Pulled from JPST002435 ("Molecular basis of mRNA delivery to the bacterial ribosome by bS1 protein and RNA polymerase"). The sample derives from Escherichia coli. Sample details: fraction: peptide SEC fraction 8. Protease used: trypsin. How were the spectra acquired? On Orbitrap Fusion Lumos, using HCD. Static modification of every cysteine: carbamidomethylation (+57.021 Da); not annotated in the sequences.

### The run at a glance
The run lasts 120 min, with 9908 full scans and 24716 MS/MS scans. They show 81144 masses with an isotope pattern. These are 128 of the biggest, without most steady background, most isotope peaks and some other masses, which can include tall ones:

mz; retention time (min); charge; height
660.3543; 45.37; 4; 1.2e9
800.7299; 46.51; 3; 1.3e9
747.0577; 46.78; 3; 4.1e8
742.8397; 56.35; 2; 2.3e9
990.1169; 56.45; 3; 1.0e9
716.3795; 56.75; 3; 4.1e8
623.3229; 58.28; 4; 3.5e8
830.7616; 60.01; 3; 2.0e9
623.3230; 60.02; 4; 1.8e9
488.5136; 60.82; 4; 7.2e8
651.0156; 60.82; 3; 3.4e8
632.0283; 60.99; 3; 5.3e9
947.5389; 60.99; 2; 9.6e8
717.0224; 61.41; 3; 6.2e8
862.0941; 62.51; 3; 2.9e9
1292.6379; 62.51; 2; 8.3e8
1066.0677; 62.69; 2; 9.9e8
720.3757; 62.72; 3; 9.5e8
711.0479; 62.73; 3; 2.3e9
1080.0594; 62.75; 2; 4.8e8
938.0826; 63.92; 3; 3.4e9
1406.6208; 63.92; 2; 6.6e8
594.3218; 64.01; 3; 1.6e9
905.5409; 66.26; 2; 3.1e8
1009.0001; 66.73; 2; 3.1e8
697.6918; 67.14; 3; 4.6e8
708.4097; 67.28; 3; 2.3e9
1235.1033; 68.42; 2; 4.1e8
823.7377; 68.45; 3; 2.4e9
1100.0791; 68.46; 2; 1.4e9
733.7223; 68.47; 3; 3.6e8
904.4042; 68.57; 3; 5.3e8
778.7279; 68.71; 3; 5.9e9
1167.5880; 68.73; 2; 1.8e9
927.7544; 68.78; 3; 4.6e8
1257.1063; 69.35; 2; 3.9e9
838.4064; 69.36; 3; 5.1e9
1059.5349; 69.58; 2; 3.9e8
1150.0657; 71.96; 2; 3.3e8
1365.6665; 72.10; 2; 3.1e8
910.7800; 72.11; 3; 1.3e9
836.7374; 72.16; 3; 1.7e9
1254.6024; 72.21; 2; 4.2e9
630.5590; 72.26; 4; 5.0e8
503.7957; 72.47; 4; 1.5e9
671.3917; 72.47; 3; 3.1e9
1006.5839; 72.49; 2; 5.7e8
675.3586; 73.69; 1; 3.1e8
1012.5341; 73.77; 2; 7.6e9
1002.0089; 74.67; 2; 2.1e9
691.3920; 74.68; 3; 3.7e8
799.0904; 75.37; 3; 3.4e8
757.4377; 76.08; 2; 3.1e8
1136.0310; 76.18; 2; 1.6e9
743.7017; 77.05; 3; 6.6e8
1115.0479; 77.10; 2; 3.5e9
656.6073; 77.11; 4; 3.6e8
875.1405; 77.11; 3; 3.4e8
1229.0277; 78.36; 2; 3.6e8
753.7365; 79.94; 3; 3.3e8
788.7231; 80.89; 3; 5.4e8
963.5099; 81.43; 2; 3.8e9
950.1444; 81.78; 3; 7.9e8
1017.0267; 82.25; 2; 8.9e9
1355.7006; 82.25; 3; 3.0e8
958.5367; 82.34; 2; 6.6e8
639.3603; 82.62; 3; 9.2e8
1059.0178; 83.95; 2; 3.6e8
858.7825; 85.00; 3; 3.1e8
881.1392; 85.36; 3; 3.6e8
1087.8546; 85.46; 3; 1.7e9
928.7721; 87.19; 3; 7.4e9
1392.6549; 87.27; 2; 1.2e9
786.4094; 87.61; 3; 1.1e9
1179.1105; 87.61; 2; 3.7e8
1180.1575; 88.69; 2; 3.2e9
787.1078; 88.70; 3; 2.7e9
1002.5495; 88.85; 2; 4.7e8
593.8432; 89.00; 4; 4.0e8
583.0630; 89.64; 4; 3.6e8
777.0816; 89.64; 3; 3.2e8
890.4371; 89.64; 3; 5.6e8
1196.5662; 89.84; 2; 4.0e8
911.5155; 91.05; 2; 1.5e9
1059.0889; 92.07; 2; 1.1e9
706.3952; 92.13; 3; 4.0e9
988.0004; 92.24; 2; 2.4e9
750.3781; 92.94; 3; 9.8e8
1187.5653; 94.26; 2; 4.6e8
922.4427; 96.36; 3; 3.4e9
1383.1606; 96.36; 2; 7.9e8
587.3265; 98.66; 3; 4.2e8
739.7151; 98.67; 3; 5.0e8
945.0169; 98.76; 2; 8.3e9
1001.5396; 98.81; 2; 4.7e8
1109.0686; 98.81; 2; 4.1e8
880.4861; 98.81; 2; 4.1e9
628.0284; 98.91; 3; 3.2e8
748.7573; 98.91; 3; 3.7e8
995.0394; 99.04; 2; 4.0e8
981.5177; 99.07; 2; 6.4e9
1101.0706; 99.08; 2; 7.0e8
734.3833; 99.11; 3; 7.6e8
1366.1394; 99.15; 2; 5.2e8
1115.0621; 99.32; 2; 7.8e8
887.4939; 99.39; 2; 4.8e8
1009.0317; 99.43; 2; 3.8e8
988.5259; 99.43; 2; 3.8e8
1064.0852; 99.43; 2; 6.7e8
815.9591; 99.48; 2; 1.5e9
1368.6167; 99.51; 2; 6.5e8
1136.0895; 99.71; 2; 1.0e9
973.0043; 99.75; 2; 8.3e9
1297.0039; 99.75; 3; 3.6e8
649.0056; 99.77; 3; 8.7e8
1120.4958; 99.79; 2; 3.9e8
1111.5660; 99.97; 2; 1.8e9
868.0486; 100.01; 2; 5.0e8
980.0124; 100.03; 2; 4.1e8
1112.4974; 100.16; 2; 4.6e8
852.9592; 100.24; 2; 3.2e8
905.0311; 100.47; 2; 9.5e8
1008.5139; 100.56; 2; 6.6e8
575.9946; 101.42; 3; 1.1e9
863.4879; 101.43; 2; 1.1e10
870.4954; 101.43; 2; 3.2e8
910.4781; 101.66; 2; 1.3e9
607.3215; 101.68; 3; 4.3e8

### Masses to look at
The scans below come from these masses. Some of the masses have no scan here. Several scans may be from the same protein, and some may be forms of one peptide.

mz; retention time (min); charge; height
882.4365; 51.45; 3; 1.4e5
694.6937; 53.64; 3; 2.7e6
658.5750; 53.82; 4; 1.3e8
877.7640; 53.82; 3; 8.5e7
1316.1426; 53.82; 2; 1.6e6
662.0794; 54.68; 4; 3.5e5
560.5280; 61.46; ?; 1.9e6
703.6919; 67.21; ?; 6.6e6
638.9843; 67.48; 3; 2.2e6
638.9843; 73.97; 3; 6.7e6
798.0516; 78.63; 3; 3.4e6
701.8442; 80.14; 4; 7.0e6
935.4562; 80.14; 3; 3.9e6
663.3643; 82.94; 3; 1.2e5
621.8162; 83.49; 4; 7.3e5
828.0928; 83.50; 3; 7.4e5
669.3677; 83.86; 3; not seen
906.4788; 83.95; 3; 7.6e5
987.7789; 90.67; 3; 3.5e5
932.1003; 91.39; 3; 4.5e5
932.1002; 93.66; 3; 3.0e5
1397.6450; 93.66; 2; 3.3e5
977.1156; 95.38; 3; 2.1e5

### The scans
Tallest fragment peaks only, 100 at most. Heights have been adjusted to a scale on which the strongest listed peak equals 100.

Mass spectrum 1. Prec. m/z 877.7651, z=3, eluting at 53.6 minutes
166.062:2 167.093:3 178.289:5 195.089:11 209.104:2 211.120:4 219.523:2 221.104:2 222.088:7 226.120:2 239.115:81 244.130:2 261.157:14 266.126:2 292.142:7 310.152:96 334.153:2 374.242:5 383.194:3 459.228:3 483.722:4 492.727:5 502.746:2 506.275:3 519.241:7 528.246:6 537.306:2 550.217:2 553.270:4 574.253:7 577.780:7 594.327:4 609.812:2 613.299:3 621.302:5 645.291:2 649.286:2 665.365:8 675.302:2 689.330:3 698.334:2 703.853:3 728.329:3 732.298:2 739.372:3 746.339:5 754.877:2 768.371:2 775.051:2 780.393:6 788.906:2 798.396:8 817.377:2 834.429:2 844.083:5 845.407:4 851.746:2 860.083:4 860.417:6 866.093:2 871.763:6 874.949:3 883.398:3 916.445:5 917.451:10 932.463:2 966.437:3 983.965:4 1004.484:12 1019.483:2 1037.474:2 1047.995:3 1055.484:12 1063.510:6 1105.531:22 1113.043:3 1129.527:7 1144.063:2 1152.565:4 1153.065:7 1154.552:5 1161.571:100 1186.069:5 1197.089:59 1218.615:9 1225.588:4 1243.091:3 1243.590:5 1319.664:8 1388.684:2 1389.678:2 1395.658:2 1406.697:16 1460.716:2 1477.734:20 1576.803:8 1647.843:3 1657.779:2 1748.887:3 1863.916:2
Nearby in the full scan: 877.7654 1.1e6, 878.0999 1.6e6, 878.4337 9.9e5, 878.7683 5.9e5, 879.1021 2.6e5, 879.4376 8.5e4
Potential peptides:
* THAPVDFDTAVASTITSHDAGYINK | high
From: Formate acetyltransferase 1 (pflB, P09373)
Fragment annotation:
* 261.157 = y2+ +NK
* 374.242 = y3+ +I
* 537.306 = y4+ +Y
* 594.327 = y5+ +G
* 665.365 = y6+ +A
* 780.393 = y7+ +D
* 917.451 = y8+ +H
* 459.228 = y8++
* 1004.484 = y9+ +S
* 502.746 = y9++
* 1105.531 = y10+ +T
* 553.270 = y10++
* 1218.615 = y11+ +I
* 609.812 = y11++
* 1319.664 = y12+ +T
* 1406.697 = y13+ +S
* 703.853 = y13++
* 1477.734 = y14+ +A
* 739.372 = y14++
* 1576.803 = y15+ +V
* 788.906 = y15++
* 1647.843 = y16+ +A
* 1748.887 = y17+ +T
* 874.949 = y17++
* 1863.916 = y18+ +D
* 932.463 = y18++
* 1063.510 = y20++ +DF
* 1113.043 = y21++ +V
* 1161.571 = y22++ +P
* 1197.089 = y23++ +A
* 798.396 = y23+++
* 844.083 = y24+++ +H
* 239.115 = b2+ +TH
* 310.152 = b3+ +A
* 506.275 = b5+ +PV
* 621.302 = b6+ +D
* 768.371 = b7+ +F
* 883.398 = b8+ +D
* 492.727 = b9++ +T
* 1055.484 = b10+ +A
* 528.246 = b10++
* 1154.552 = b11+ +V
* 577.780 = b11++
* 1225.588 = b12+ +A
* 613.299 = b12++
* 983.965 = b19++
* 1019.483 = b20++ +A
* 1047.995 = b21++ +G
* 1129.527 = b22++ +Y
* 1186.069 = b23++ +I
* 1243.091 = b24++ +N
* 244.130 = y2-NH3+
* 1388.684 = y13-H2O+
* 1389.678 = y13-NH3+
* 1460.716 = y14-NH3+
* 1152.565 = y22-H2O++
* 1153.065 = y22-NH3++
* 221.104 = b2-H2O+
* 292.142 = b3-H2O+
* 966.437 = b9-H2O+
* 483.722 = b9-H2O++
* 1037.474 = b10-H2O+
* 519.241 = b10-H2O++
* 1395.658 = b14-H2O+
* 698.334 = b14-H2O++
* 754.877 = b15-H2O++
* 211.120 = a2+
* 871.763 = prec-H2O+++
* 209.104 = internal HA
* 383.194 = internal APVD
* 574.253 = internal PVDFD
* 675.302 = internal PVDFDT
* 1243.590 = b24++ M+1

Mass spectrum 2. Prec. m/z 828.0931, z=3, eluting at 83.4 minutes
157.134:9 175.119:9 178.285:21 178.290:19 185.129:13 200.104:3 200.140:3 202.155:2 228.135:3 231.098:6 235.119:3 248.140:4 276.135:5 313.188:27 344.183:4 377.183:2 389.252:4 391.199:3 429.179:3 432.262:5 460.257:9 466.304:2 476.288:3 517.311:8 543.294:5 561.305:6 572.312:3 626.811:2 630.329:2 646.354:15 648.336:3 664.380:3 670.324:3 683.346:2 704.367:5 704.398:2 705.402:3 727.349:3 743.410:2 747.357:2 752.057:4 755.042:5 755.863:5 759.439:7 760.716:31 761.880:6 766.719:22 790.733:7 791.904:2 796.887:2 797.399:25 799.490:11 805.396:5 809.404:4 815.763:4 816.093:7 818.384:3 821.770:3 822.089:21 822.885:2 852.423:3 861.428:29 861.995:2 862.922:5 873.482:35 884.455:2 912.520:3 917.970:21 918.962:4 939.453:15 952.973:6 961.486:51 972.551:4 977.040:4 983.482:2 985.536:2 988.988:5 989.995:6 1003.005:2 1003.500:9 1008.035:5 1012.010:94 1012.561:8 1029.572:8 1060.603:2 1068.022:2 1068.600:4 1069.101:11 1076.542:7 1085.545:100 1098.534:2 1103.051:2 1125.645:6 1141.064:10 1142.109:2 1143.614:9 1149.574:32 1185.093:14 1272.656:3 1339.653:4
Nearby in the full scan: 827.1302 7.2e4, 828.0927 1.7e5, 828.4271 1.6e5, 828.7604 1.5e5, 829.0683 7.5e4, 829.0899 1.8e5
Potential peptides:
* LAQFTSLQADLENGVNLEQTIR and a sodium ion in place of a proton (+21.982 Da), position not fixed by the fragments | fairly high
From: Formate acetyltransferase 1 (pflB, P09373)
Fragment annotation:
* 175.119 = y1+ +R
* 389.252 = y3+ +TI
* 517.311 = y4+ +Q
* 646.354 = y5+ +E
* 759.439 = y6+ +L
* 873.482 = y7+ +N
* 972.551 = y8+ +V
* 1029.572 = y9+ +G
* 1143.614 = y10+ +N
* 572.312 = y10++
* 704.367 = y12++ +LE(na)
* 761.880 = y13++ +D
* 797.399 = y14++ +A
* 861.428 = y15++ +Q
* 917.970 = y16++ +L
* 961.486 = y17++ +S
* 1012.010 = y18++ +T
* 1085.545 = y19++ +F
* 1149.574 = y20++ +Q
* 766.719 = y20+++
* 1185.093 = y21++ +A
* 185.129 = b2+ +LA
* 313.188 = b3+ +Q
* 460.257 = b4+ +F
* 561.305 = b5+ +T
* 648.336 = b6+ +S
* 1339.653 = b12+
* 852.423 = y15-H2O++
* 952.973 = y17-NH3++
* 1003.005 = y18-H2O++
* 1003.500 = y18-NH3++
* 1076.542 = y19-H2O++
* 1141.064 = y20-NH3++
* 543.294 = b5-H2O+
* 630.329 = b6-H2O+
* 743.410 = b7-H2O+
* 157.134 = a2+
* 432.262 = a4+
* 822.089 = prec-H2O+++
* 200.104 = internal AQ
* 200.140 = internal NL-CO
* 228.135 = internal NL
* 248.140 = internal QF-CO
* 276.135 = internal QF
* 377.183 = internal QFT

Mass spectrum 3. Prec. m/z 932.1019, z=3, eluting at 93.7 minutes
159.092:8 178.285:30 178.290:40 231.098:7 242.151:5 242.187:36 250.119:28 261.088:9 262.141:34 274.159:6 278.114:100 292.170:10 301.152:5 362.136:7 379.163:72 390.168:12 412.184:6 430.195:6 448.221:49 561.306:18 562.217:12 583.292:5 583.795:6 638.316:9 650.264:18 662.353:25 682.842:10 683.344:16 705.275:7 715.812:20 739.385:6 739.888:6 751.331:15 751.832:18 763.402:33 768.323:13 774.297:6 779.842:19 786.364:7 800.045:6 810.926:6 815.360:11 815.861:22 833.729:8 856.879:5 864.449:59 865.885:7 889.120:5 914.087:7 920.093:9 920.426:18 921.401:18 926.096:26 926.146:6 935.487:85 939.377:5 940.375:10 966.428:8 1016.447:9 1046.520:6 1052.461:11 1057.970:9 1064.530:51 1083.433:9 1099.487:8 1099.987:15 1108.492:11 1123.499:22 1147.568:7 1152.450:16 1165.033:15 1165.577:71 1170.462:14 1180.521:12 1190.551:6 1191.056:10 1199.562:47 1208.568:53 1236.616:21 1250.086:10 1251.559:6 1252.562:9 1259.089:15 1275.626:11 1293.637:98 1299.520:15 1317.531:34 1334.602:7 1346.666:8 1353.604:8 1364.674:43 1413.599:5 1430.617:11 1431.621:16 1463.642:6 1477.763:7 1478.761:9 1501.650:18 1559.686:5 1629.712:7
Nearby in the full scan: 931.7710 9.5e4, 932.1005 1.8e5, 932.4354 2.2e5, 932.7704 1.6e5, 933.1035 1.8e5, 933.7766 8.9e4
Potential peptides:
* NYTPYEGDE(me)SFLAGATEATTTLWDK | fairly high
From: Formate acetyltransferase 1 (pflB, P09373)
Fragment annotation:
* 262.141 = y2+ +DK
* 448.221 = y3+ +W
* 561.306 = y4+ +L
* 662.353 = y5+ +T
* 763.402 = y6+ +T
* 864.449 = y7+ +T
* 935.487 = y8+ +A
* 1064.530 = y9+ +E
* 1165.577 = y10+ +T
* 583.292 = y10++
* 1236.616 = y11+ +A
* 1293.637 = y12+ +G
* 1364.674 = y13+ +A
* 682.842 = y13++
* 1477.763 = y14+ +L
* 739.385 = y14++
* 1208.568 = y22++
* 1259.089 = y23++ +T
* 278.114 = b2+ +NY
* 379.163 = b3+ +T
* 768.323 = b6+ +PYE
* 940.375 = b8+ +GD
* 1083.433 = b9+ +E(me)
* 1170.462 = b10+ +S
* 1317.531 = b11+ +F
* 1430.617 = b12+ +L
* 1501.650 = b13+ +A
* 1629.712 = b15+ +GA
* 1046.520 = y9-H2O+
* 1147.568 = y10-H2O+
* 1275.626 = y12-H2O+
* 638.316 = y12-H2O++
* 1346.666 = y13-H2O+
* 1199.562 = y22-H2O++
* 1250.086 = y23-H2O++
* 261.088 = b2-NH3+
* 362.136 = b3-NH3+
* 1152.450 = b10-H2O+
* 1299.520 = b11-H2O+
* 1413.599 = b12-NH3+
* 250.119 = a2+
* 926.096 = prec-H2O+++
* 231.098 = internal E(me)S
* 242.151 = internal LAG
* 301.152 = internal AGAT
* 390.168 = internal PYE
* 562.217 = internal PYEGD
* 705.275 = internal PYEGDE(me)
* 159.092 = W immonium
* 583.795 = y10++ M+1
* 683.344 = y13++ M+1
* 739.888 = y14++ M+1
* 1431.621 = b12+ M+1
* 1478.761 = y14+ M+1

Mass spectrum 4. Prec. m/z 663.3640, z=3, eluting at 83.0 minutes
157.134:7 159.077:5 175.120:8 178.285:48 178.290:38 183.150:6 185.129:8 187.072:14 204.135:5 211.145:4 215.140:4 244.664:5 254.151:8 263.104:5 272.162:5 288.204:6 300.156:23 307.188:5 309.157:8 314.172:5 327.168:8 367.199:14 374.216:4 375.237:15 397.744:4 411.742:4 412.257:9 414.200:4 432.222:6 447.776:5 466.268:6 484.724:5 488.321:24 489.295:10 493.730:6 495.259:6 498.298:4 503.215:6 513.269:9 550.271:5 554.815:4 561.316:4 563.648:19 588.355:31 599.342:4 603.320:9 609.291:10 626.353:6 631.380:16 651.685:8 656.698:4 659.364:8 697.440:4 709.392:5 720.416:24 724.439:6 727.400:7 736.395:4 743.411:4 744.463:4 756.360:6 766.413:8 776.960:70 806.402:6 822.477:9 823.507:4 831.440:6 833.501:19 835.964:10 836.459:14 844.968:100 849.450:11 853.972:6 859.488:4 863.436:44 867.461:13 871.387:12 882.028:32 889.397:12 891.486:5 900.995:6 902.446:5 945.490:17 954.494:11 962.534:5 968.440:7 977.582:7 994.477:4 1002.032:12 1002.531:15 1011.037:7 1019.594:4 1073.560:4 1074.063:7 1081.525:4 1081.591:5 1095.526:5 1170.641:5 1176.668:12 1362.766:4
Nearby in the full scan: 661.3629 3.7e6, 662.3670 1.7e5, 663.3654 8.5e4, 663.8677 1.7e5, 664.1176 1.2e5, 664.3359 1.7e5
Potential peptides:
* DAIPTQS(-h2o)VLTITSNVVYGK | low
* DAIPTQSVLT(-h2o)ITSNVVYGK | very low
* DAIPTQSVLTIT(-h2o)SNVVYGK | very low
Localization is not certain.
From: Formate acetyltransferase 1 (pflB, P09373), if the peptide is right
Fragment annotation (top candidate):
* 204.135 = y2+ +GK
* 367.199 = y3+ +Y
* 466.268 = y4+ +V
* 766.413 = y7+ +SNV
* 867.461 = y8+ +T
* 1081.591 = y10+ +TI
* 1362.766 = y13+ +S(-h2o)VL
* 844.968 = y16++ +PTQ
* 563.648 = y16+++
* 187.072 = b2+ +DA
* 300.156 = b3+ +I
* 849.450 = y8-H2O+
* 962.534 = y9-H2O+
* 1176.668 = y11-H2O+
* 835.964 = y16-H2O++
* 836.459 = y16-NH3++
* 609.291 = b6-NH3+
* 159.077 = a2+
* 272.162 = a3+
* 309.157 = internal PTQ-H2O
* 327.168 = internal PTQ
* 495.259 = internal PTQS(-h2o)V

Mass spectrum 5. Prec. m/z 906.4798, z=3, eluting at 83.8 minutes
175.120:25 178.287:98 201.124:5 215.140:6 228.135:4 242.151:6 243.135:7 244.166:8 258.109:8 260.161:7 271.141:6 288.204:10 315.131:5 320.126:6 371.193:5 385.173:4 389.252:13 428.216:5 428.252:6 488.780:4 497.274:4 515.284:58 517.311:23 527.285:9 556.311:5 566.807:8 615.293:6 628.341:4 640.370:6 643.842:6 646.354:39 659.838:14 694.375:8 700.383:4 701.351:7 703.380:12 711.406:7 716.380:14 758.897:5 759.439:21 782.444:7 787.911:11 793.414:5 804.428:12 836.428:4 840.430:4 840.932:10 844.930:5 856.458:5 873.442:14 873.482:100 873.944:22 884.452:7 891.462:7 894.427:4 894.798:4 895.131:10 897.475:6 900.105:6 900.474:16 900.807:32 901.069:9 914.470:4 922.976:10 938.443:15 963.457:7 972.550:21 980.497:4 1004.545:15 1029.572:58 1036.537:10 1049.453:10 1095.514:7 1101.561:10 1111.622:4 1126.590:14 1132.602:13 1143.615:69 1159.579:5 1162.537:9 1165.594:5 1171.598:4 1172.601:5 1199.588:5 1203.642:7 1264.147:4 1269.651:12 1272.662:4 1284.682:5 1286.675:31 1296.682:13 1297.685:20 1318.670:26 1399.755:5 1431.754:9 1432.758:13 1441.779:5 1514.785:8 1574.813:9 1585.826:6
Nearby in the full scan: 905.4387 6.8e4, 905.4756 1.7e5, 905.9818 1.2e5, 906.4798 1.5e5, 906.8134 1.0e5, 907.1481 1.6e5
Against scan 2, the neutral mass is about 235.16 Da heavier. Recurring here: that scan's y3+, y4+, y5+, y6+, y7+, y8+, y9+ and y10+. Shifted by that mass: that scan's b12+ to 1574.813 (b14+ here).
Potential peptides:
* DKLAQFTSLQADLE(me)NGVNLEQTIR | fairly high
From: Formate acetyltransferase 1 (pflB, P09373)
Fragment annotation:
* 175.120 = y1+ +R
* 288.204 = y2+ +I
* 389.252 = y3+ +T
* 517.311 = y4+ +Q
* 646.354 = y5+ +E
* 759.439 = y6+ +L
* 873.482 = y7+ +N
* 972.550 = y8+ +V
* 1029.572 = y9+ +G
* 515.284 = y9++
* 1143.615 = y10+ +N
* 1286.675 = y11+ +E(me)
* 643.842 = y11++
* 1399.755 = y12+ +L
* 700.383 = y12++
* 1514.785 = y13+ +D
* 1585.826 = y14+ +A
* 793.414 = y14++
* 428.252 = b4+
* 556.311 = b5+ +Q
* 703.380 = b6+ +F
* 804.428 = b7+ +T
* 891.462 = b8+ +S
* 1004.545 = b9+ +L
* 1132.602 = b10+ +Q
* 566.807 = b10++
* 1203.642 = b11+ +A
* 1318.670 = b12+ +D
* 659.838 = b12++
* 1431.754 = b13+ +L
* 716.380 = b13++
* 1574.813 = b14+ +E(me)
* 787.911 = b14++
* 844.930 = b15++ +N
* 873.442 = b16++ +G
* 922.976 = b17++ +V
* 1036.537 = b19++ +NL
* 628.341 = y5-H2O+
* 856.458 = y7-NH3+
* 1126.590 = y10-NH3+
* 1269.651 = y11-NH3+
* 1172.601 = y21-NH3++
* 914.470 = b17-NH3++
* 900.474 = prec-H2O+++
* 900.807 = prec-NH3+++
* 201.124 = internal SL
* 215.140 = internal TI
* 228.135 = internal NL
* 242.151 = internal LQ
* 243.135 = internal LE
* 258.109 = internal E(me)N
* 271.141 = internal NGV
* 315.131 = internal QAD
* 371.193 = internal LE(me)N
* 428.216 = internal LQAD
* 873.944 = b16++ M+1
* 1432.758 = b13+ M+1

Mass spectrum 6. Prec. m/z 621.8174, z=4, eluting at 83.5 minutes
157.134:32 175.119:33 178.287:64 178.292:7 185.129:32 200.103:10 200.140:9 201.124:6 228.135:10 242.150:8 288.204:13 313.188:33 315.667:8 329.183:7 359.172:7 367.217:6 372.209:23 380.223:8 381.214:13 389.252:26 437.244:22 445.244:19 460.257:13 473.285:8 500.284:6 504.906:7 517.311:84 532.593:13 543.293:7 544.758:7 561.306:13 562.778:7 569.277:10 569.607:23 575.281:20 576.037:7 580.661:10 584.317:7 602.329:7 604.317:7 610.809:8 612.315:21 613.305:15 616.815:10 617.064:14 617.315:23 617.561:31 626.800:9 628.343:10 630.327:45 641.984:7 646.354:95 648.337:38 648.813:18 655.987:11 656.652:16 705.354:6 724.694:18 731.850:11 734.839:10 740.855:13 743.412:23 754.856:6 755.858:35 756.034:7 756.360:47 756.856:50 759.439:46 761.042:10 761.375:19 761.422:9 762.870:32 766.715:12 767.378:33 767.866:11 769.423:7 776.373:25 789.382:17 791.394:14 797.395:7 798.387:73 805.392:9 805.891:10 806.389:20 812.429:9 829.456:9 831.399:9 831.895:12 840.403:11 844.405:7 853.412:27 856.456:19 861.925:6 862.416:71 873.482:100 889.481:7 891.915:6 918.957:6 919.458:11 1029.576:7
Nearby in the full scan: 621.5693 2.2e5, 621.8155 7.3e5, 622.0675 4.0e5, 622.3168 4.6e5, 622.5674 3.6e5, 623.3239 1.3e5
Against scan 2, this peptide measures about 1.98 Da heavier. Shared peaks include scan 2's b6+, y1+, y3+, y4+, y5+, y6+, y7+ and y9+. Moved by the same mass, divided by the ion's charge: that scan's y12++ to 705.354, y13++ to 762.870, y14++ to 798.387, y15++ to 862.416, y16++ to 918.957.
Potential peptides:
* LAQFTSLQADLENGVNLEQTIR and an aluminium ion in place of three protons (+23.958 Da), position not fixed by the fragments | fairly high
From: Formate acetyltransferase 1 (pflB, P09373)
Fragment annotation:
* 175.119 = y1+ +R
* 288.204 = y2+ +I
* 389.252 = y3+ +T
* 517.311 = y4+ +Q
* 646.354 = y5+ +E
* 759.439 = y6+ +L
* 380.223 = y6++
* 873.482 = y7+ +N
* 437.244 = y7++
* 1029.576 = y9+ +GV
* 648.813 = y11++ +E(al)N
* 705.354 = y12++ +L
* 762.870 = y13++ +D
* 798.387 = y14++ +A
* 862.416 = y15++ +Q
* 918.957 = y16++ +L
* 185.129 = b2+ +LA
* 313.188 = b3+ +Q
* 460.257 = b4+ +F
* 561.306 = b5+ +T
* 648.337 = b6+ +S
* 761.422 = b7+ +L
* 889.481 = b8+ +Q
* 500.284 = y4-NH3+
* 628.343 = y5-H2O+
* 856.456 = y7-NH3+
* 789.382 = y14-H2O++
* 853.412 = y15-H2O++
* 543.293 = b5-H2O+
* 630.327 = b6-H2O+
* 743.412 = b7-H2O+
* 157.134 = a2+
* 617.315 = prec-H2O++++
* 617.561 = prec-NH3++++
* 200.103 = internal AQ
* 200.140 = internal NL-CO
* 201.124 = internal SL
* 228.135 = internal NL
* 242.150 = internal LQ
* 329.183 = internal SLQ
* 919.458 = y16++ M+1

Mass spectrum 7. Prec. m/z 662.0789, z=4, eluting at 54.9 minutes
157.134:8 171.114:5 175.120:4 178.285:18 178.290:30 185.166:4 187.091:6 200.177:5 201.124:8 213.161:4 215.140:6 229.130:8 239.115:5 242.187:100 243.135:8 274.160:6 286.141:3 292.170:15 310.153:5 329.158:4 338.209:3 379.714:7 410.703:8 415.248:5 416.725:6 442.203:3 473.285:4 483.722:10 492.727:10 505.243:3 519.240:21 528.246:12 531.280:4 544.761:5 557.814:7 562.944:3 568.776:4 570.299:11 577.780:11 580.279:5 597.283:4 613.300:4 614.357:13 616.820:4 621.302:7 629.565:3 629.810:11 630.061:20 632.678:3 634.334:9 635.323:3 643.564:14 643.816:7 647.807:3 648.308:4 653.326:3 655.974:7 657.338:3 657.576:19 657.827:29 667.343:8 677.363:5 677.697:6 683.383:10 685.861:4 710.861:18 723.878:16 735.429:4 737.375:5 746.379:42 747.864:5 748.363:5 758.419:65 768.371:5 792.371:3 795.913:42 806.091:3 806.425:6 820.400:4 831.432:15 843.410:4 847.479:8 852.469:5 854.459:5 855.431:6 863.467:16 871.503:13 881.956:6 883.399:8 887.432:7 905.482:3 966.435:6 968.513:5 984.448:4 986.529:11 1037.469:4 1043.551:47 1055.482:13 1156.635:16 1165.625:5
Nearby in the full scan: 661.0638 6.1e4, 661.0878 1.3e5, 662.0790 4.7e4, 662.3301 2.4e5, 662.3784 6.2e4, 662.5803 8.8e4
Potential peptides: not identified

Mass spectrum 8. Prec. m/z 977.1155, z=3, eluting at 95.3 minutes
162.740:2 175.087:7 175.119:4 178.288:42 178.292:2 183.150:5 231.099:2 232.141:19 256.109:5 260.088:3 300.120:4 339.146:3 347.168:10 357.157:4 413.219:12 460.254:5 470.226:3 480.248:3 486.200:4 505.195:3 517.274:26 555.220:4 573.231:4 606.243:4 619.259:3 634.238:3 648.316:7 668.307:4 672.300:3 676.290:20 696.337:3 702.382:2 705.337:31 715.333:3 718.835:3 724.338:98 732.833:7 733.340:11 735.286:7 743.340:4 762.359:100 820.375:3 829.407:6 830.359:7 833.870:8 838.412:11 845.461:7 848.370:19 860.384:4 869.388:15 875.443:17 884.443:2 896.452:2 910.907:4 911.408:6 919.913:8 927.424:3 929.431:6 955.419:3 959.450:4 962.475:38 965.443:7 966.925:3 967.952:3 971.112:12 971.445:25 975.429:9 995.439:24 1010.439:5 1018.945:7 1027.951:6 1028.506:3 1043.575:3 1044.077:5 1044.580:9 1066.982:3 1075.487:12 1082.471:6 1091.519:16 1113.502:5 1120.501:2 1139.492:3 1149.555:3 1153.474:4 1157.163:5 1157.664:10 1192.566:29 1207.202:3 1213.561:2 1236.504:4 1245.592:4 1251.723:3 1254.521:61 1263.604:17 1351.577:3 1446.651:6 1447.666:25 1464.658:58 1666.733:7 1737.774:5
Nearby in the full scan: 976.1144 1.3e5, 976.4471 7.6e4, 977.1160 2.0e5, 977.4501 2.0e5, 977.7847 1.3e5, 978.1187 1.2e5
Potential peptides:
* TPEYDELFSGDPIW(ox)ATESIGGMGLDGR | high
From: Formate acetyltransferase 1 (pflB, P09373)
Fragment annotation:
* 175.119 = y1+ +R
* 232.141 = y2+ +G
* 347.168 = y3+ +D
* 460.254 = y4+ +L
* 517.274 = y5+ +G
* 648.316 = y6+ +M
* 705.337 = y7+ +G
* 762.359 = y8+ +G
* 875.443 = y9+ +I
* 962.475 = y10+ +S
* 1091.519 = y11+ +E
* 1192.566 = y12+ +T
* 1263.604 = y13+ +A
* 733.340 = y14++ +W(ox)
* 838.412 = y16++ +PI
* 967.952 = y19++ +SGD
* 606.243 = b5+
* 735.286 = b6+ +E
* 848.370 = b7+ +L
* 995.439 = b8+ +F
* 1082.471 = b9+ +S
* 1139.492 = b10+ +G
* 1254.521 = b11+ +D
* 1351.577 = b12+ +P
* 1464.658 = b13+ +I
* 1666.733 = b14+ +W(ox)
* 1737.774 = b15+ +A
* 1245.592 = y13-H2O+
* 1447.666 = y14-H2O+
* 724.338 = y14-H2O++
* 829.407 = y16-H2O++
* 830.359 = b7-H2O+
* 1236.504 = b11-H2O+
* 1446.651 = b13-H2O+
* 820.375 = a7+
* 971.112 = prec-H2O+++
* 971.445 = prec-NH3+++
* 231.099 = internal TE
* 260.088 = internal SGD
* 413.219 = internal PIW(ox)
* 505.195 = internal PEYD
* 634.238 = internal PEYDE

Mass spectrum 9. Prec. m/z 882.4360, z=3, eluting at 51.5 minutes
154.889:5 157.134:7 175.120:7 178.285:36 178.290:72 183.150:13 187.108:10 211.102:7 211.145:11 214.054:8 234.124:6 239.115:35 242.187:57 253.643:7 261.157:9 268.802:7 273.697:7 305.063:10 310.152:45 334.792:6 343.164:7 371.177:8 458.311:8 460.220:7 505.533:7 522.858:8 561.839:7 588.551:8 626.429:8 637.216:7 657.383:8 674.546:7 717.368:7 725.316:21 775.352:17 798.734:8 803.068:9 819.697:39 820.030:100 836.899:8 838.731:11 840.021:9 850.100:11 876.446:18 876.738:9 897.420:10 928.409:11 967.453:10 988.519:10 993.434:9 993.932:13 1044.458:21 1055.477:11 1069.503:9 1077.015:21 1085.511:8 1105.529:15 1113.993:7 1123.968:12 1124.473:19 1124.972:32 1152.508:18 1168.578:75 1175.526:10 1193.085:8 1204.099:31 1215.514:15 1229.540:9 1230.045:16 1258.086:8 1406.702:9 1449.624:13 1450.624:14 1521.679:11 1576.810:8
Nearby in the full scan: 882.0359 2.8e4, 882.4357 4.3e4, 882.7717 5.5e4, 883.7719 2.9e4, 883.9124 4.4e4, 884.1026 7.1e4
Potential peptides: not identified

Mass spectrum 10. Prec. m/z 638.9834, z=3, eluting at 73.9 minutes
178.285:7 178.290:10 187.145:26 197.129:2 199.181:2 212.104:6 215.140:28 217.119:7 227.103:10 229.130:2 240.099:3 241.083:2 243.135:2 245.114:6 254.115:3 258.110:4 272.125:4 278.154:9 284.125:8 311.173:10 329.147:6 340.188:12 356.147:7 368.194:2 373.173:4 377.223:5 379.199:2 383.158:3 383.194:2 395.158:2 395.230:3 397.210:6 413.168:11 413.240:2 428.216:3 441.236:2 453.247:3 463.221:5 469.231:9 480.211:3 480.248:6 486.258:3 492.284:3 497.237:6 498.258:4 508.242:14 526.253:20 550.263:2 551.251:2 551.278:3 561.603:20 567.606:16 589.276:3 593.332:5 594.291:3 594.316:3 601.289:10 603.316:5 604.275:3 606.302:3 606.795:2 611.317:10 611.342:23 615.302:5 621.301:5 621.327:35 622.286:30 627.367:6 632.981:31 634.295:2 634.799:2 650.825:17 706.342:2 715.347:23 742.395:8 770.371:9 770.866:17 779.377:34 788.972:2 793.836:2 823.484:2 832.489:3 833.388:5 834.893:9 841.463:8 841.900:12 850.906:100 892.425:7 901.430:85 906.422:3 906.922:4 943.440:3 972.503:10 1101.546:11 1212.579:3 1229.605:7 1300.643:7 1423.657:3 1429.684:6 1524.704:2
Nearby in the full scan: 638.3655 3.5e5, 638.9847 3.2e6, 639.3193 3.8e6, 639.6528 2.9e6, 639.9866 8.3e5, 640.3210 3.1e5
Potential peptides:
* ITE(me)QEAQEMVDHLVMK | fairly high
From: Formate acetyltransferase 1 (pflB, P09373)
Fragment annotation:
* 278.154 = y2+ +MK
* 377.223 = y3+ +V
* 627.367 = y5+ +HL
* 742.395 = y6+ +D
* 841.463 = y7+ +V
* 972.503 = y8+ +M
* 1101.546 = y9+ +E
* 551.278 = y9++
* 1229.605 = y10+ +Q
* 1300.643 = y11+ +A
* 650.825 = y11++
* 1429.684 = y12+ +E
* 715.347 = y12++
* 779.377 = y13++ +Q
* 850.906 = y14++ +E(me)
* 567.606 = y14+++
* 901.430 = y15++ +T
* 601.289 = y15+++
* 215.140 = b2+ +IT
* 486.258 = b4+ +E(me)Q
* 615.302 = b5+ +E
* 943.440 = b8+ +AQE
* 1212.579 = y10-NH3+
* 606.302 = y10-H2O++
* 606.795 = y10-NH3++
* 706.342 = y12-H2O++
* 770.371 = y13-H2O++
* 770.866 = y13-NH3++
* 841.900 = y14-H2O++
* 892.425 = y15-H2O++
* 197.129 = b2-H2O+
* 340.188 = b3-H2O+
* 469.231 = b4-NH3+
* 187.145 = a2+
* 632.981 = prec-H2O+++
* 217.119 = internal TE(me)-CO
* 227.103 = internal TE(me)-H2O
* 240.099 = internal QE-H2O
* 245.114 = internal TE(me)
* 254.115 = internal E(me)Q-H2O
* 258.110 = internal QE
* 272.125 = internal E(me)Q
* 329.147 = internal QEA
* 373.173 = internal TE(me)Q

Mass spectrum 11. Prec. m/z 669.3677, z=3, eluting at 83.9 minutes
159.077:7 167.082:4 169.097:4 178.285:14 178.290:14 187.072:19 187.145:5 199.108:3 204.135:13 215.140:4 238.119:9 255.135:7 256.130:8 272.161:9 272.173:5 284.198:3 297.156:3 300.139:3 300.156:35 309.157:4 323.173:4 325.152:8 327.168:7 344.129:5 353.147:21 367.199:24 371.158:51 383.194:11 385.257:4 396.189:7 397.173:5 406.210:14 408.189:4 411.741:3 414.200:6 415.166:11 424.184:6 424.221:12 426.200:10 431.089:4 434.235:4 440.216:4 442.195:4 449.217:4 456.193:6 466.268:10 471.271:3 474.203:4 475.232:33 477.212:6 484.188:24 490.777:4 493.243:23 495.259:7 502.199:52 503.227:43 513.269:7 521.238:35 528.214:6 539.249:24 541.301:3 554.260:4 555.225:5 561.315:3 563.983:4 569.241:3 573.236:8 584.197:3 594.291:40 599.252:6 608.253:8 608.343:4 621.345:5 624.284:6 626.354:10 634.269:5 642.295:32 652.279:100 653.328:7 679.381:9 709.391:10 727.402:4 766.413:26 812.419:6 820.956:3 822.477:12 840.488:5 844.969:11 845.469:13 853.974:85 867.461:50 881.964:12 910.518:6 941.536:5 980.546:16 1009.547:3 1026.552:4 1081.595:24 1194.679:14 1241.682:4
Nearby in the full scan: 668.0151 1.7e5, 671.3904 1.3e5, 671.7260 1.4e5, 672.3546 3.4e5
Potential peptides:
* DAIPTQSVLTITSNVVYGK | high
From: Formate acetyltransferase 1 (pflB, P09373)
Fragment annotation:
* 204.135 = y2+ +GK
* 367.199 = y3+ +Y
* 466.268 = y4+ +V
* 679.381 = y6+ +NV
* 766.413 = y7+ +S
* 867.461 = y8+ +T
* 434.235 = y8++
* 980.546 = y9+ +I
* 490.777 = y9++
* 1081.595 = y10+ +T
* 541.301 = y10++
* 1194.679 = y11+ +L
* 853.974 = y16++
* 910.518 = y17++ +I
* 187.072 = b2+ +DA
* 300.156 = b3+ +I
* 812.419 = b8+
* 1026.552 = b10+ +LT
* 844.969 = y16-H2O++
* 159.077 = a2+
* 272.161 = a3+
* 309.157 = internal PTQ-H2O
* 327.168 = internal PTQ
* 414.200 = internal PTQS
* 513.269 = internal PTQSV
* 626.354 = internal PTQSVL
* 845.469 = y16-H2O++ M+1

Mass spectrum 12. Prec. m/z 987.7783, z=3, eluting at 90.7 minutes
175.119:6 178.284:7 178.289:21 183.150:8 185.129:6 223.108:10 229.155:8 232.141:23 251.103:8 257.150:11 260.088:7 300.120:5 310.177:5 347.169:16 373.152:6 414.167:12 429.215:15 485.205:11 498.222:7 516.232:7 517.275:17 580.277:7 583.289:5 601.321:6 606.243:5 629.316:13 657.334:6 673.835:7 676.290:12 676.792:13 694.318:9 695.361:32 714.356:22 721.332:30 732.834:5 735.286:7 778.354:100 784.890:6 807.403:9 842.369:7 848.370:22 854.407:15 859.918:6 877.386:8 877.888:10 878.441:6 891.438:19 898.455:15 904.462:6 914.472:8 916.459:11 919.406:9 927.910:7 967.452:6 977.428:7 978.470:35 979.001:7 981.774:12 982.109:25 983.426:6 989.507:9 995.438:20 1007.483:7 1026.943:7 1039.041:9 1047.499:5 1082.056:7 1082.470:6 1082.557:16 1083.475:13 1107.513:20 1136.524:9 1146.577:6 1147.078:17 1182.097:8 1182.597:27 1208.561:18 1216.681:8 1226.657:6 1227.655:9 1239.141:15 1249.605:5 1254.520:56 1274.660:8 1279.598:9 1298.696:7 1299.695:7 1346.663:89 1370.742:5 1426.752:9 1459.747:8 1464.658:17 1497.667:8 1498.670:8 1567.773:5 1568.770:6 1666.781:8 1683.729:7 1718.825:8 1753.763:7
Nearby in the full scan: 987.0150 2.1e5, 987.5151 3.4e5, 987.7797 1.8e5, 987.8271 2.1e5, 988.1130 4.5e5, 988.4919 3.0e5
Against scan 8, the neutral mass is about 31.99 Da heavier. Recurring here: that scan's b8+, b9+, b11+, b13+, y1+, y2+, y3+ and y5+. Shifted by that mass, divided by the ion's charge: that scan's y16++ to 854.407.
Potential peptides:
* TPEYDELFSGDPIW(diox)ATESIGGM(ox)GLDGR | fairly high
From: Formate acetyltransferase 1 (pflB, P09373)
Fragment annotation:
* 175.119 = y1+ +R
* 232.141 = y2+ +G
* 347.169 = y3+ +D
* 517.275 = y5+ +GL
* 721.332 = y7+ +GM(ox)
* 778.354 = y8+ +G
* 891.438 = y9+ +I
* 978.470 = y10+ +S
* 1107.513 = y11+ +E
* 1208.561 = y12+ +T
* 1279.598 = y13+ +A
* 1497.667 = y14+ +W(diox)
* 854.407 = y16++ +PI
* 606.243 = b5+
* 735.286 = b6+ +E
* 848.370 = b7+ +L
* 995.438 = b8+ +F
* 1082.470 = b9+ +S
* 1254.520 = b11+ +GD
* 1464.658 = b13+ +PI
* 1753.763 = b15+ +W(diox)A
* 657.334 = y7-CH4SO+
* 714.356 = y8-CH4SO+
* 914.472 = y10-CH4SO+
* 977.428 = b8-H2O+
* 981.774 = prec-H2O+++
* 982.109 = prec-NH3+++
* 260.088 = internal SGD
* 429.215 = internal PIW(diox)
* 1498.670 = y14+ M+1

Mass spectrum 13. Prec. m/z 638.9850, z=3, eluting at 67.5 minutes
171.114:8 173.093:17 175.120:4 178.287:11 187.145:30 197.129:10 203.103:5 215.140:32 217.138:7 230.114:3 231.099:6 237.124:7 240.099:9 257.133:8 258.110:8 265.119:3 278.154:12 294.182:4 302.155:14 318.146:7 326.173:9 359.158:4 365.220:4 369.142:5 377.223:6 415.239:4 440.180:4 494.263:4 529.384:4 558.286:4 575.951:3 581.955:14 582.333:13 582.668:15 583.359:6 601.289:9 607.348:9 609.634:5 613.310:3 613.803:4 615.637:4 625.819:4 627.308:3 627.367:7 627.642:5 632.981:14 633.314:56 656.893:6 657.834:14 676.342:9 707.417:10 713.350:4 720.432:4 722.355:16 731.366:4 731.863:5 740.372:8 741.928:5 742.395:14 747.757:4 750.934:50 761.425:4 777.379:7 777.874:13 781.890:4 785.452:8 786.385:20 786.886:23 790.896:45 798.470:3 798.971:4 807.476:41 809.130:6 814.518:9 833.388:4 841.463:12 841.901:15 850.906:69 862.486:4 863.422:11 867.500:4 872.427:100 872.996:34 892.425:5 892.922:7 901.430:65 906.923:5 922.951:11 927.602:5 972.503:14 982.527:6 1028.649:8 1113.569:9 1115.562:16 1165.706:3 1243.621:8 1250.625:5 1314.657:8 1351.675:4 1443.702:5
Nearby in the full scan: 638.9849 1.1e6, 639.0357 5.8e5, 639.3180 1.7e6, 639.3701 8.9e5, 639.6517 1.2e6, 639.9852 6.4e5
Same precursor as scan 10, but 6 min earlier. A modification may sit on another residue here, which would move the fragments between the two sites. Recurring here: scan 10's y2+, y3+, y5+, y6+, y7+, y8+, y14++ and y15++.
Potential peptides:
* ITEQEAQE(me)MVDHLVMK | fairly high
From: Formate acetyltransferase 1 (pflB, P09373)
Fragment annotation:
* 278.154 = y2+ +MK
* 377.223 = y3+ +V
* 627.367 = y5+ +HL
* 742.395 = y6+ +D
* 841.463 = y7+ +V
* 972.503 = y8+ +M
* 1115.562 = y9+ +E(me)
* 558.286 = y9++
* 1243.621 = y10+ +Q
* 1314.657 = y11+ +A
* 657.834 = y11++
* 1443.702 = y12+ +E
* 722.355 = y12++
* 786.385 = y13++ +Q
* 850.906 = y14++ +E
* 901.430 = y15++ +T
* 215.140 = b2+ +IT
* 601.289 = b5+ +EQE
* 613.310 = y10-H2O++
* 613.803 = y10-NH3++
* 713.350 = y12-H2O++
* 777.379 = y13-H2O++
* 777.874 = y13-NH3++
* 841.901 = y14-H2O++
* 892.425 = y15-H2O++
* 892.922 = y15-NH3++
* 197.129 = b2-H2O+
* 326.173 = b3-H2O+
* 187.145 = a2+
* 632.981 = prec-H2O+++
* 633.314 = prec-NH3+++
* 203.103 = internal TE-CO
* 230.114 = internal EQ-CO
* 231.099 = internal TE
* 240.099 = internal EQ-H2O
* 258.110 = internal EQ
* 359.158 = internal TEQ
* 786.886 = y13++ M+1

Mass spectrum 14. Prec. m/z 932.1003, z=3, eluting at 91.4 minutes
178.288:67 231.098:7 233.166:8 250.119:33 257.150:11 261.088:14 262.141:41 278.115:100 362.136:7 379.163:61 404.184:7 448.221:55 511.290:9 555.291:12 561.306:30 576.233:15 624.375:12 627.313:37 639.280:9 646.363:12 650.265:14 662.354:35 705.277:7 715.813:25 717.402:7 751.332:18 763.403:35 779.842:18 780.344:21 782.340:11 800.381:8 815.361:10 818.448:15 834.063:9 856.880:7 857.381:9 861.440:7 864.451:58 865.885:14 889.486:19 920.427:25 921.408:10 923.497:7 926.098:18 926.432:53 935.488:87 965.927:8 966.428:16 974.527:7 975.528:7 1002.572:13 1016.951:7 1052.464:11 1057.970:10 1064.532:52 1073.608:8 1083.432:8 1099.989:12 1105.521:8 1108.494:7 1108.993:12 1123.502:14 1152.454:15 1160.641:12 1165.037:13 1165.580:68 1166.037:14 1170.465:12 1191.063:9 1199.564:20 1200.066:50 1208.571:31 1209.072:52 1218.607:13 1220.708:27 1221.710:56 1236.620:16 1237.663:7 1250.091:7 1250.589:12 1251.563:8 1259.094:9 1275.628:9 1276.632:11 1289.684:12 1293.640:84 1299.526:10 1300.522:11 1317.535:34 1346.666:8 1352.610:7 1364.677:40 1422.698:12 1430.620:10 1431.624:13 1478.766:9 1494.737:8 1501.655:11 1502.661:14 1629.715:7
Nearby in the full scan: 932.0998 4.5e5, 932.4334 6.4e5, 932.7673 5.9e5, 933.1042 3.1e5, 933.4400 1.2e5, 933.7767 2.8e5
Same precursor as scan 3, but 2 min earlier. A modification may sit on another residue here, which would move the fragments between the two sites. The peaks in common include that scan's y8+, y9+, y10+, y11+, y12+, y13+, y22++ and y23++.
Potential peptides:
* NYTPYE(me)GDESFLAGATEATTTLWDK | medium
* NYTPYEGDE(me)SFLAGATEATTTLWDK | very low
Localization is not certain.
From: Formate acetyltransferase 1 (pflB, P09373)
Fragment annotation (top candidate):
* 262.141 = y2+ +DK
* 448.221 = y3+ +W
* 561.306 = y4+ +L
* 662.354 = y5+ +T
* 763.403 = y6+ +T
* 864.451 = y7+ +T
* 935.488 = y8+ +A
* 1064.532 = y9+ +E
* 1165.580 = y10+ +T
* 1236.620 = y11+ +A
* 1293.640 = y12+ +G
* 1364.677 = y13+ +A
* 1208.571 = y22++
* 1259.094 = y23++ +T
* 278.115 = b2+ +NY
* 379.163 = b3+ +T
* 639.280 = b5+ +PY
* 782.340 = b6+ +E(me)
* 1083.432 = b9+ +GDE
* 1170.465 = b10+ +S
* 1317.535 = b11+ +F
* 1430.620 = b12+ +L
* 1501.655 = b13+ +A
* 1629.715 = b15+ +GA
* 1218.607 = y11-H2O+
* 1275.628 = y12-H2O+
* 1346.666 = y13-H2O+
* 1199.564 = y22-H2O++
* 1200.066 = y22-NH3++
* 1250.091 = y23-H2O++
* 1250.589 = y23-NH3++
* 261.088 = b2-NH3+
* 362.136 = b3-NH3+
* 1152.454 = b10-H2O+
* 1299.526 = b11-H2O+
* 250.119 = a2+
* 926.098 = prec-H2O+++
* 926.432 = prec-NH3+++
* 231.098 = internal TE
* 404.184 = internal PYE(me)
* 576.233 = internal PYE(me)GD
* 705.277 = internal PYE(me)GDE
* 1209.072 = y22++ M+1
* 1276.632 = y12-H2O+ M+1
* 1300.522 = b11-H2O+ M+1
* 1431.624 = b12+ M+1
* 1502.661 = b13+ M+1

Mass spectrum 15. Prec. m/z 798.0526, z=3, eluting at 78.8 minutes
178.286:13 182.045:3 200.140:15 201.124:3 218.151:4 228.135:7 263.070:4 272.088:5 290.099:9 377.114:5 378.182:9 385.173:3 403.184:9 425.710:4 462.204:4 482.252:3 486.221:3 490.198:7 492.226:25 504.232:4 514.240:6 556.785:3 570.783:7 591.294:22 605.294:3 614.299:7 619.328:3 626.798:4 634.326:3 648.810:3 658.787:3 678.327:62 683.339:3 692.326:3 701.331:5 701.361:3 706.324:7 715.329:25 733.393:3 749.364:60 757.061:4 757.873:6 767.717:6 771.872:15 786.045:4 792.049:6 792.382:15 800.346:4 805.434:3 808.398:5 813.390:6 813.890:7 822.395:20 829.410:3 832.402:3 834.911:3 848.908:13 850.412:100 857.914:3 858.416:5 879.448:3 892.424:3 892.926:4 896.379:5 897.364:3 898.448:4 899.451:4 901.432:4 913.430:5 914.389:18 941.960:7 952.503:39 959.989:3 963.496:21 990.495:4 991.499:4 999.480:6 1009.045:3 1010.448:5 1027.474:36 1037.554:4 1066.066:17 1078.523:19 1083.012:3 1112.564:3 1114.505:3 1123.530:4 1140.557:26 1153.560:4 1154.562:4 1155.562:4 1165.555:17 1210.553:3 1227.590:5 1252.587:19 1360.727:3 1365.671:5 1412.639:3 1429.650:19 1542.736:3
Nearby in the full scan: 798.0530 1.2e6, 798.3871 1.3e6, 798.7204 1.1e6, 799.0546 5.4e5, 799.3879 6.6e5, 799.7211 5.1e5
Potential peptides: not identified

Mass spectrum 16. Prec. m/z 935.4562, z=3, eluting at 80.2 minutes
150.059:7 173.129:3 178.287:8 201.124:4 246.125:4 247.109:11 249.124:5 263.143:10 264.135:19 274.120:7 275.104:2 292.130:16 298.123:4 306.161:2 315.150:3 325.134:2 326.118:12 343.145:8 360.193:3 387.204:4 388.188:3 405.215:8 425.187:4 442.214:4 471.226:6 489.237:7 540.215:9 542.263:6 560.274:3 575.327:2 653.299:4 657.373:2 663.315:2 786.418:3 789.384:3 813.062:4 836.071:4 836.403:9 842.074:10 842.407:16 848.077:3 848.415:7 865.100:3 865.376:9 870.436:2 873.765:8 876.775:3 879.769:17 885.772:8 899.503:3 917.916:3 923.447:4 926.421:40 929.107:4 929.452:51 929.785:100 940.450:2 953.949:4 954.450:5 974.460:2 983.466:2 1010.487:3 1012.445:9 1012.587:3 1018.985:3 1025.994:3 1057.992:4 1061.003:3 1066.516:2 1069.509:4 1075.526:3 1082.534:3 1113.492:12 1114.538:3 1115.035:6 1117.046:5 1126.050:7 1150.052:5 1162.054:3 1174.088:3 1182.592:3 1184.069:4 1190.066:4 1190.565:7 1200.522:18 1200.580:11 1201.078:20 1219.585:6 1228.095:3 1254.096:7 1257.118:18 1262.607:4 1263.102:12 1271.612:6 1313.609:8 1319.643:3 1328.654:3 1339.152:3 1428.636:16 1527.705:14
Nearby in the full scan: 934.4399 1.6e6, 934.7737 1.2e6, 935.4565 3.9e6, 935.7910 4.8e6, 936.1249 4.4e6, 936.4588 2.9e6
Potential peptides:
* QYITALNIIHYMHDKYSYEASLM | fairly high
From: Formate acetyltransferase 1 (pflB, P09373)
Fragment annotation:
* 150.059 = y1+ +M
* 263.143 = y2+ +L
* 1057.992 = y17++
* 1114.538 = y18++ +L
* 1150.052 = y19++ +A
* 1200.580 = y20++ +T
* 1257.118 = y21++ +I
* 292.130 = b2+ +QY
* 405.215 = b3+ +I
* 1228.095 = b20++
* 1271.612 = b21++ +S
* 274.120 = b2-H2O+
* 275.104 = b2-NH3+
* 387.204 = b3-H2O+
* 388.188 = b3-NH3+
* 489.237 = b4-NH3+
* 560.274 = b5-NH3+
* 786.418 = b7-H2O+
* 899.503 = b8-H2O+
* 1012.587 = b9-H2O+
* 575.327 = b10-H2O++
* 848.415 = b14-H2O++
* 1184.069 = b19-NH3++
* 1219.585 = b20-NH3++
* 1262.607 = b21-H2O++
* 1263.102 = b21-NH3++
* 1319.643 = b22-NH3++
* 264.135 = a2+
* 929.452 = prec-H2O+++
* 929.785 = prec-NH3+++
* 173.129 = internal SL-CO
* 201.124 = internal SL
* 542.263 = internal KYSY
* 1115.035 = y18++ M+1
* 1201.078 = y20++ M+1

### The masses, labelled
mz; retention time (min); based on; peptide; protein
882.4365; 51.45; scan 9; no label; -
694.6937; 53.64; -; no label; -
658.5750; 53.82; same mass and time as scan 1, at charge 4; THAPVDFDTAVASTITSHDAGYINK; pflB
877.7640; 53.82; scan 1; THAPVDFDTAVASTITSHDAGYINK; pflB
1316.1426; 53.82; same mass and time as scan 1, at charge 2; THAPVDFDTAVASTITSHDAGYINK; pflB
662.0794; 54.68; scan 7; no label; -
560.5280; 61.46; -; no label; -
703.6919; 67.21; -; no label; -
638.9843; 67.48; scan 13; ITEQEAQE(me)MVDHLVMK; pflB
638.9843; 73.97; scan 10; ITE(me)QEAQEMVDHLVMK; pflB
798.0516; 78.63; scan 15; no label; -
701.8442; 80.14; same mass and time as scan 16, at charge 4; QYITALNIIHYMHDKYSYEASLM; pflB
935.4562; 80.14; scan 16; QYITALNIIHYMHDKYSYEASLM; pflB
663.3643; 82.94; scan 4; DAIPTQS(-h2o)VLTITSNVVYGK (uncertain); pflB, if the peptide is right
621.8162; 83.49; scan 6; LAQFTSLQADLENGVNLEQTIR and an aluminium ion in place of three protons (+23.958 Da), position not fixed by the fragments; pflB
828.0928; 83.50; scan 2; LAQFTSLQADLENGVNLEQTIR with a sodium ion in place of a proton (+21.982 Da); the site is not settled; pflB
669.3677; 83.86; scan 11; DAIPTQSVLTITSNVVYGK; pflB
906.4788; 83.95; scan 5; DKLAQFTSLQADLE(me)NGVNLEQTIR; pflB
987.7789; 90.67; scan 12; TPEYDELFSGDPIW(diox)ATESIGGM(ox)GLDGR; pflB
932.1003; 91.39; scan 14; NYTPYE(me)GDESFLAGATEATTTLWDK (site uncertain); pflB
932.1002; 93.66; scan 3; NYTPYEGDE(me)SFLAGATEATTTLWDK; pflB
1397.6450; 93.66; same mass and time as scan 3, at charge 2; NYTPYEGDE(me)SFLAGATEATTTLWDK; pflB
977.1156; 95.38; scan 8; TPEYDELFSGDPIW(ox)ATESIGGMGLDGR; pflB

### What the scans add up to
- Scans 1, 2, 3, 5, 6, 8, 10, 11, 12, 13, 14 and 16: 8 peptides of Formate acetyltransferase 1 (pflB, P09373). These scans cover residues 33-57, 68-92, 196-219, 297-312, 321-347, 490-512 and 597-615 of its 760 residues. Scan 4 may belong here too.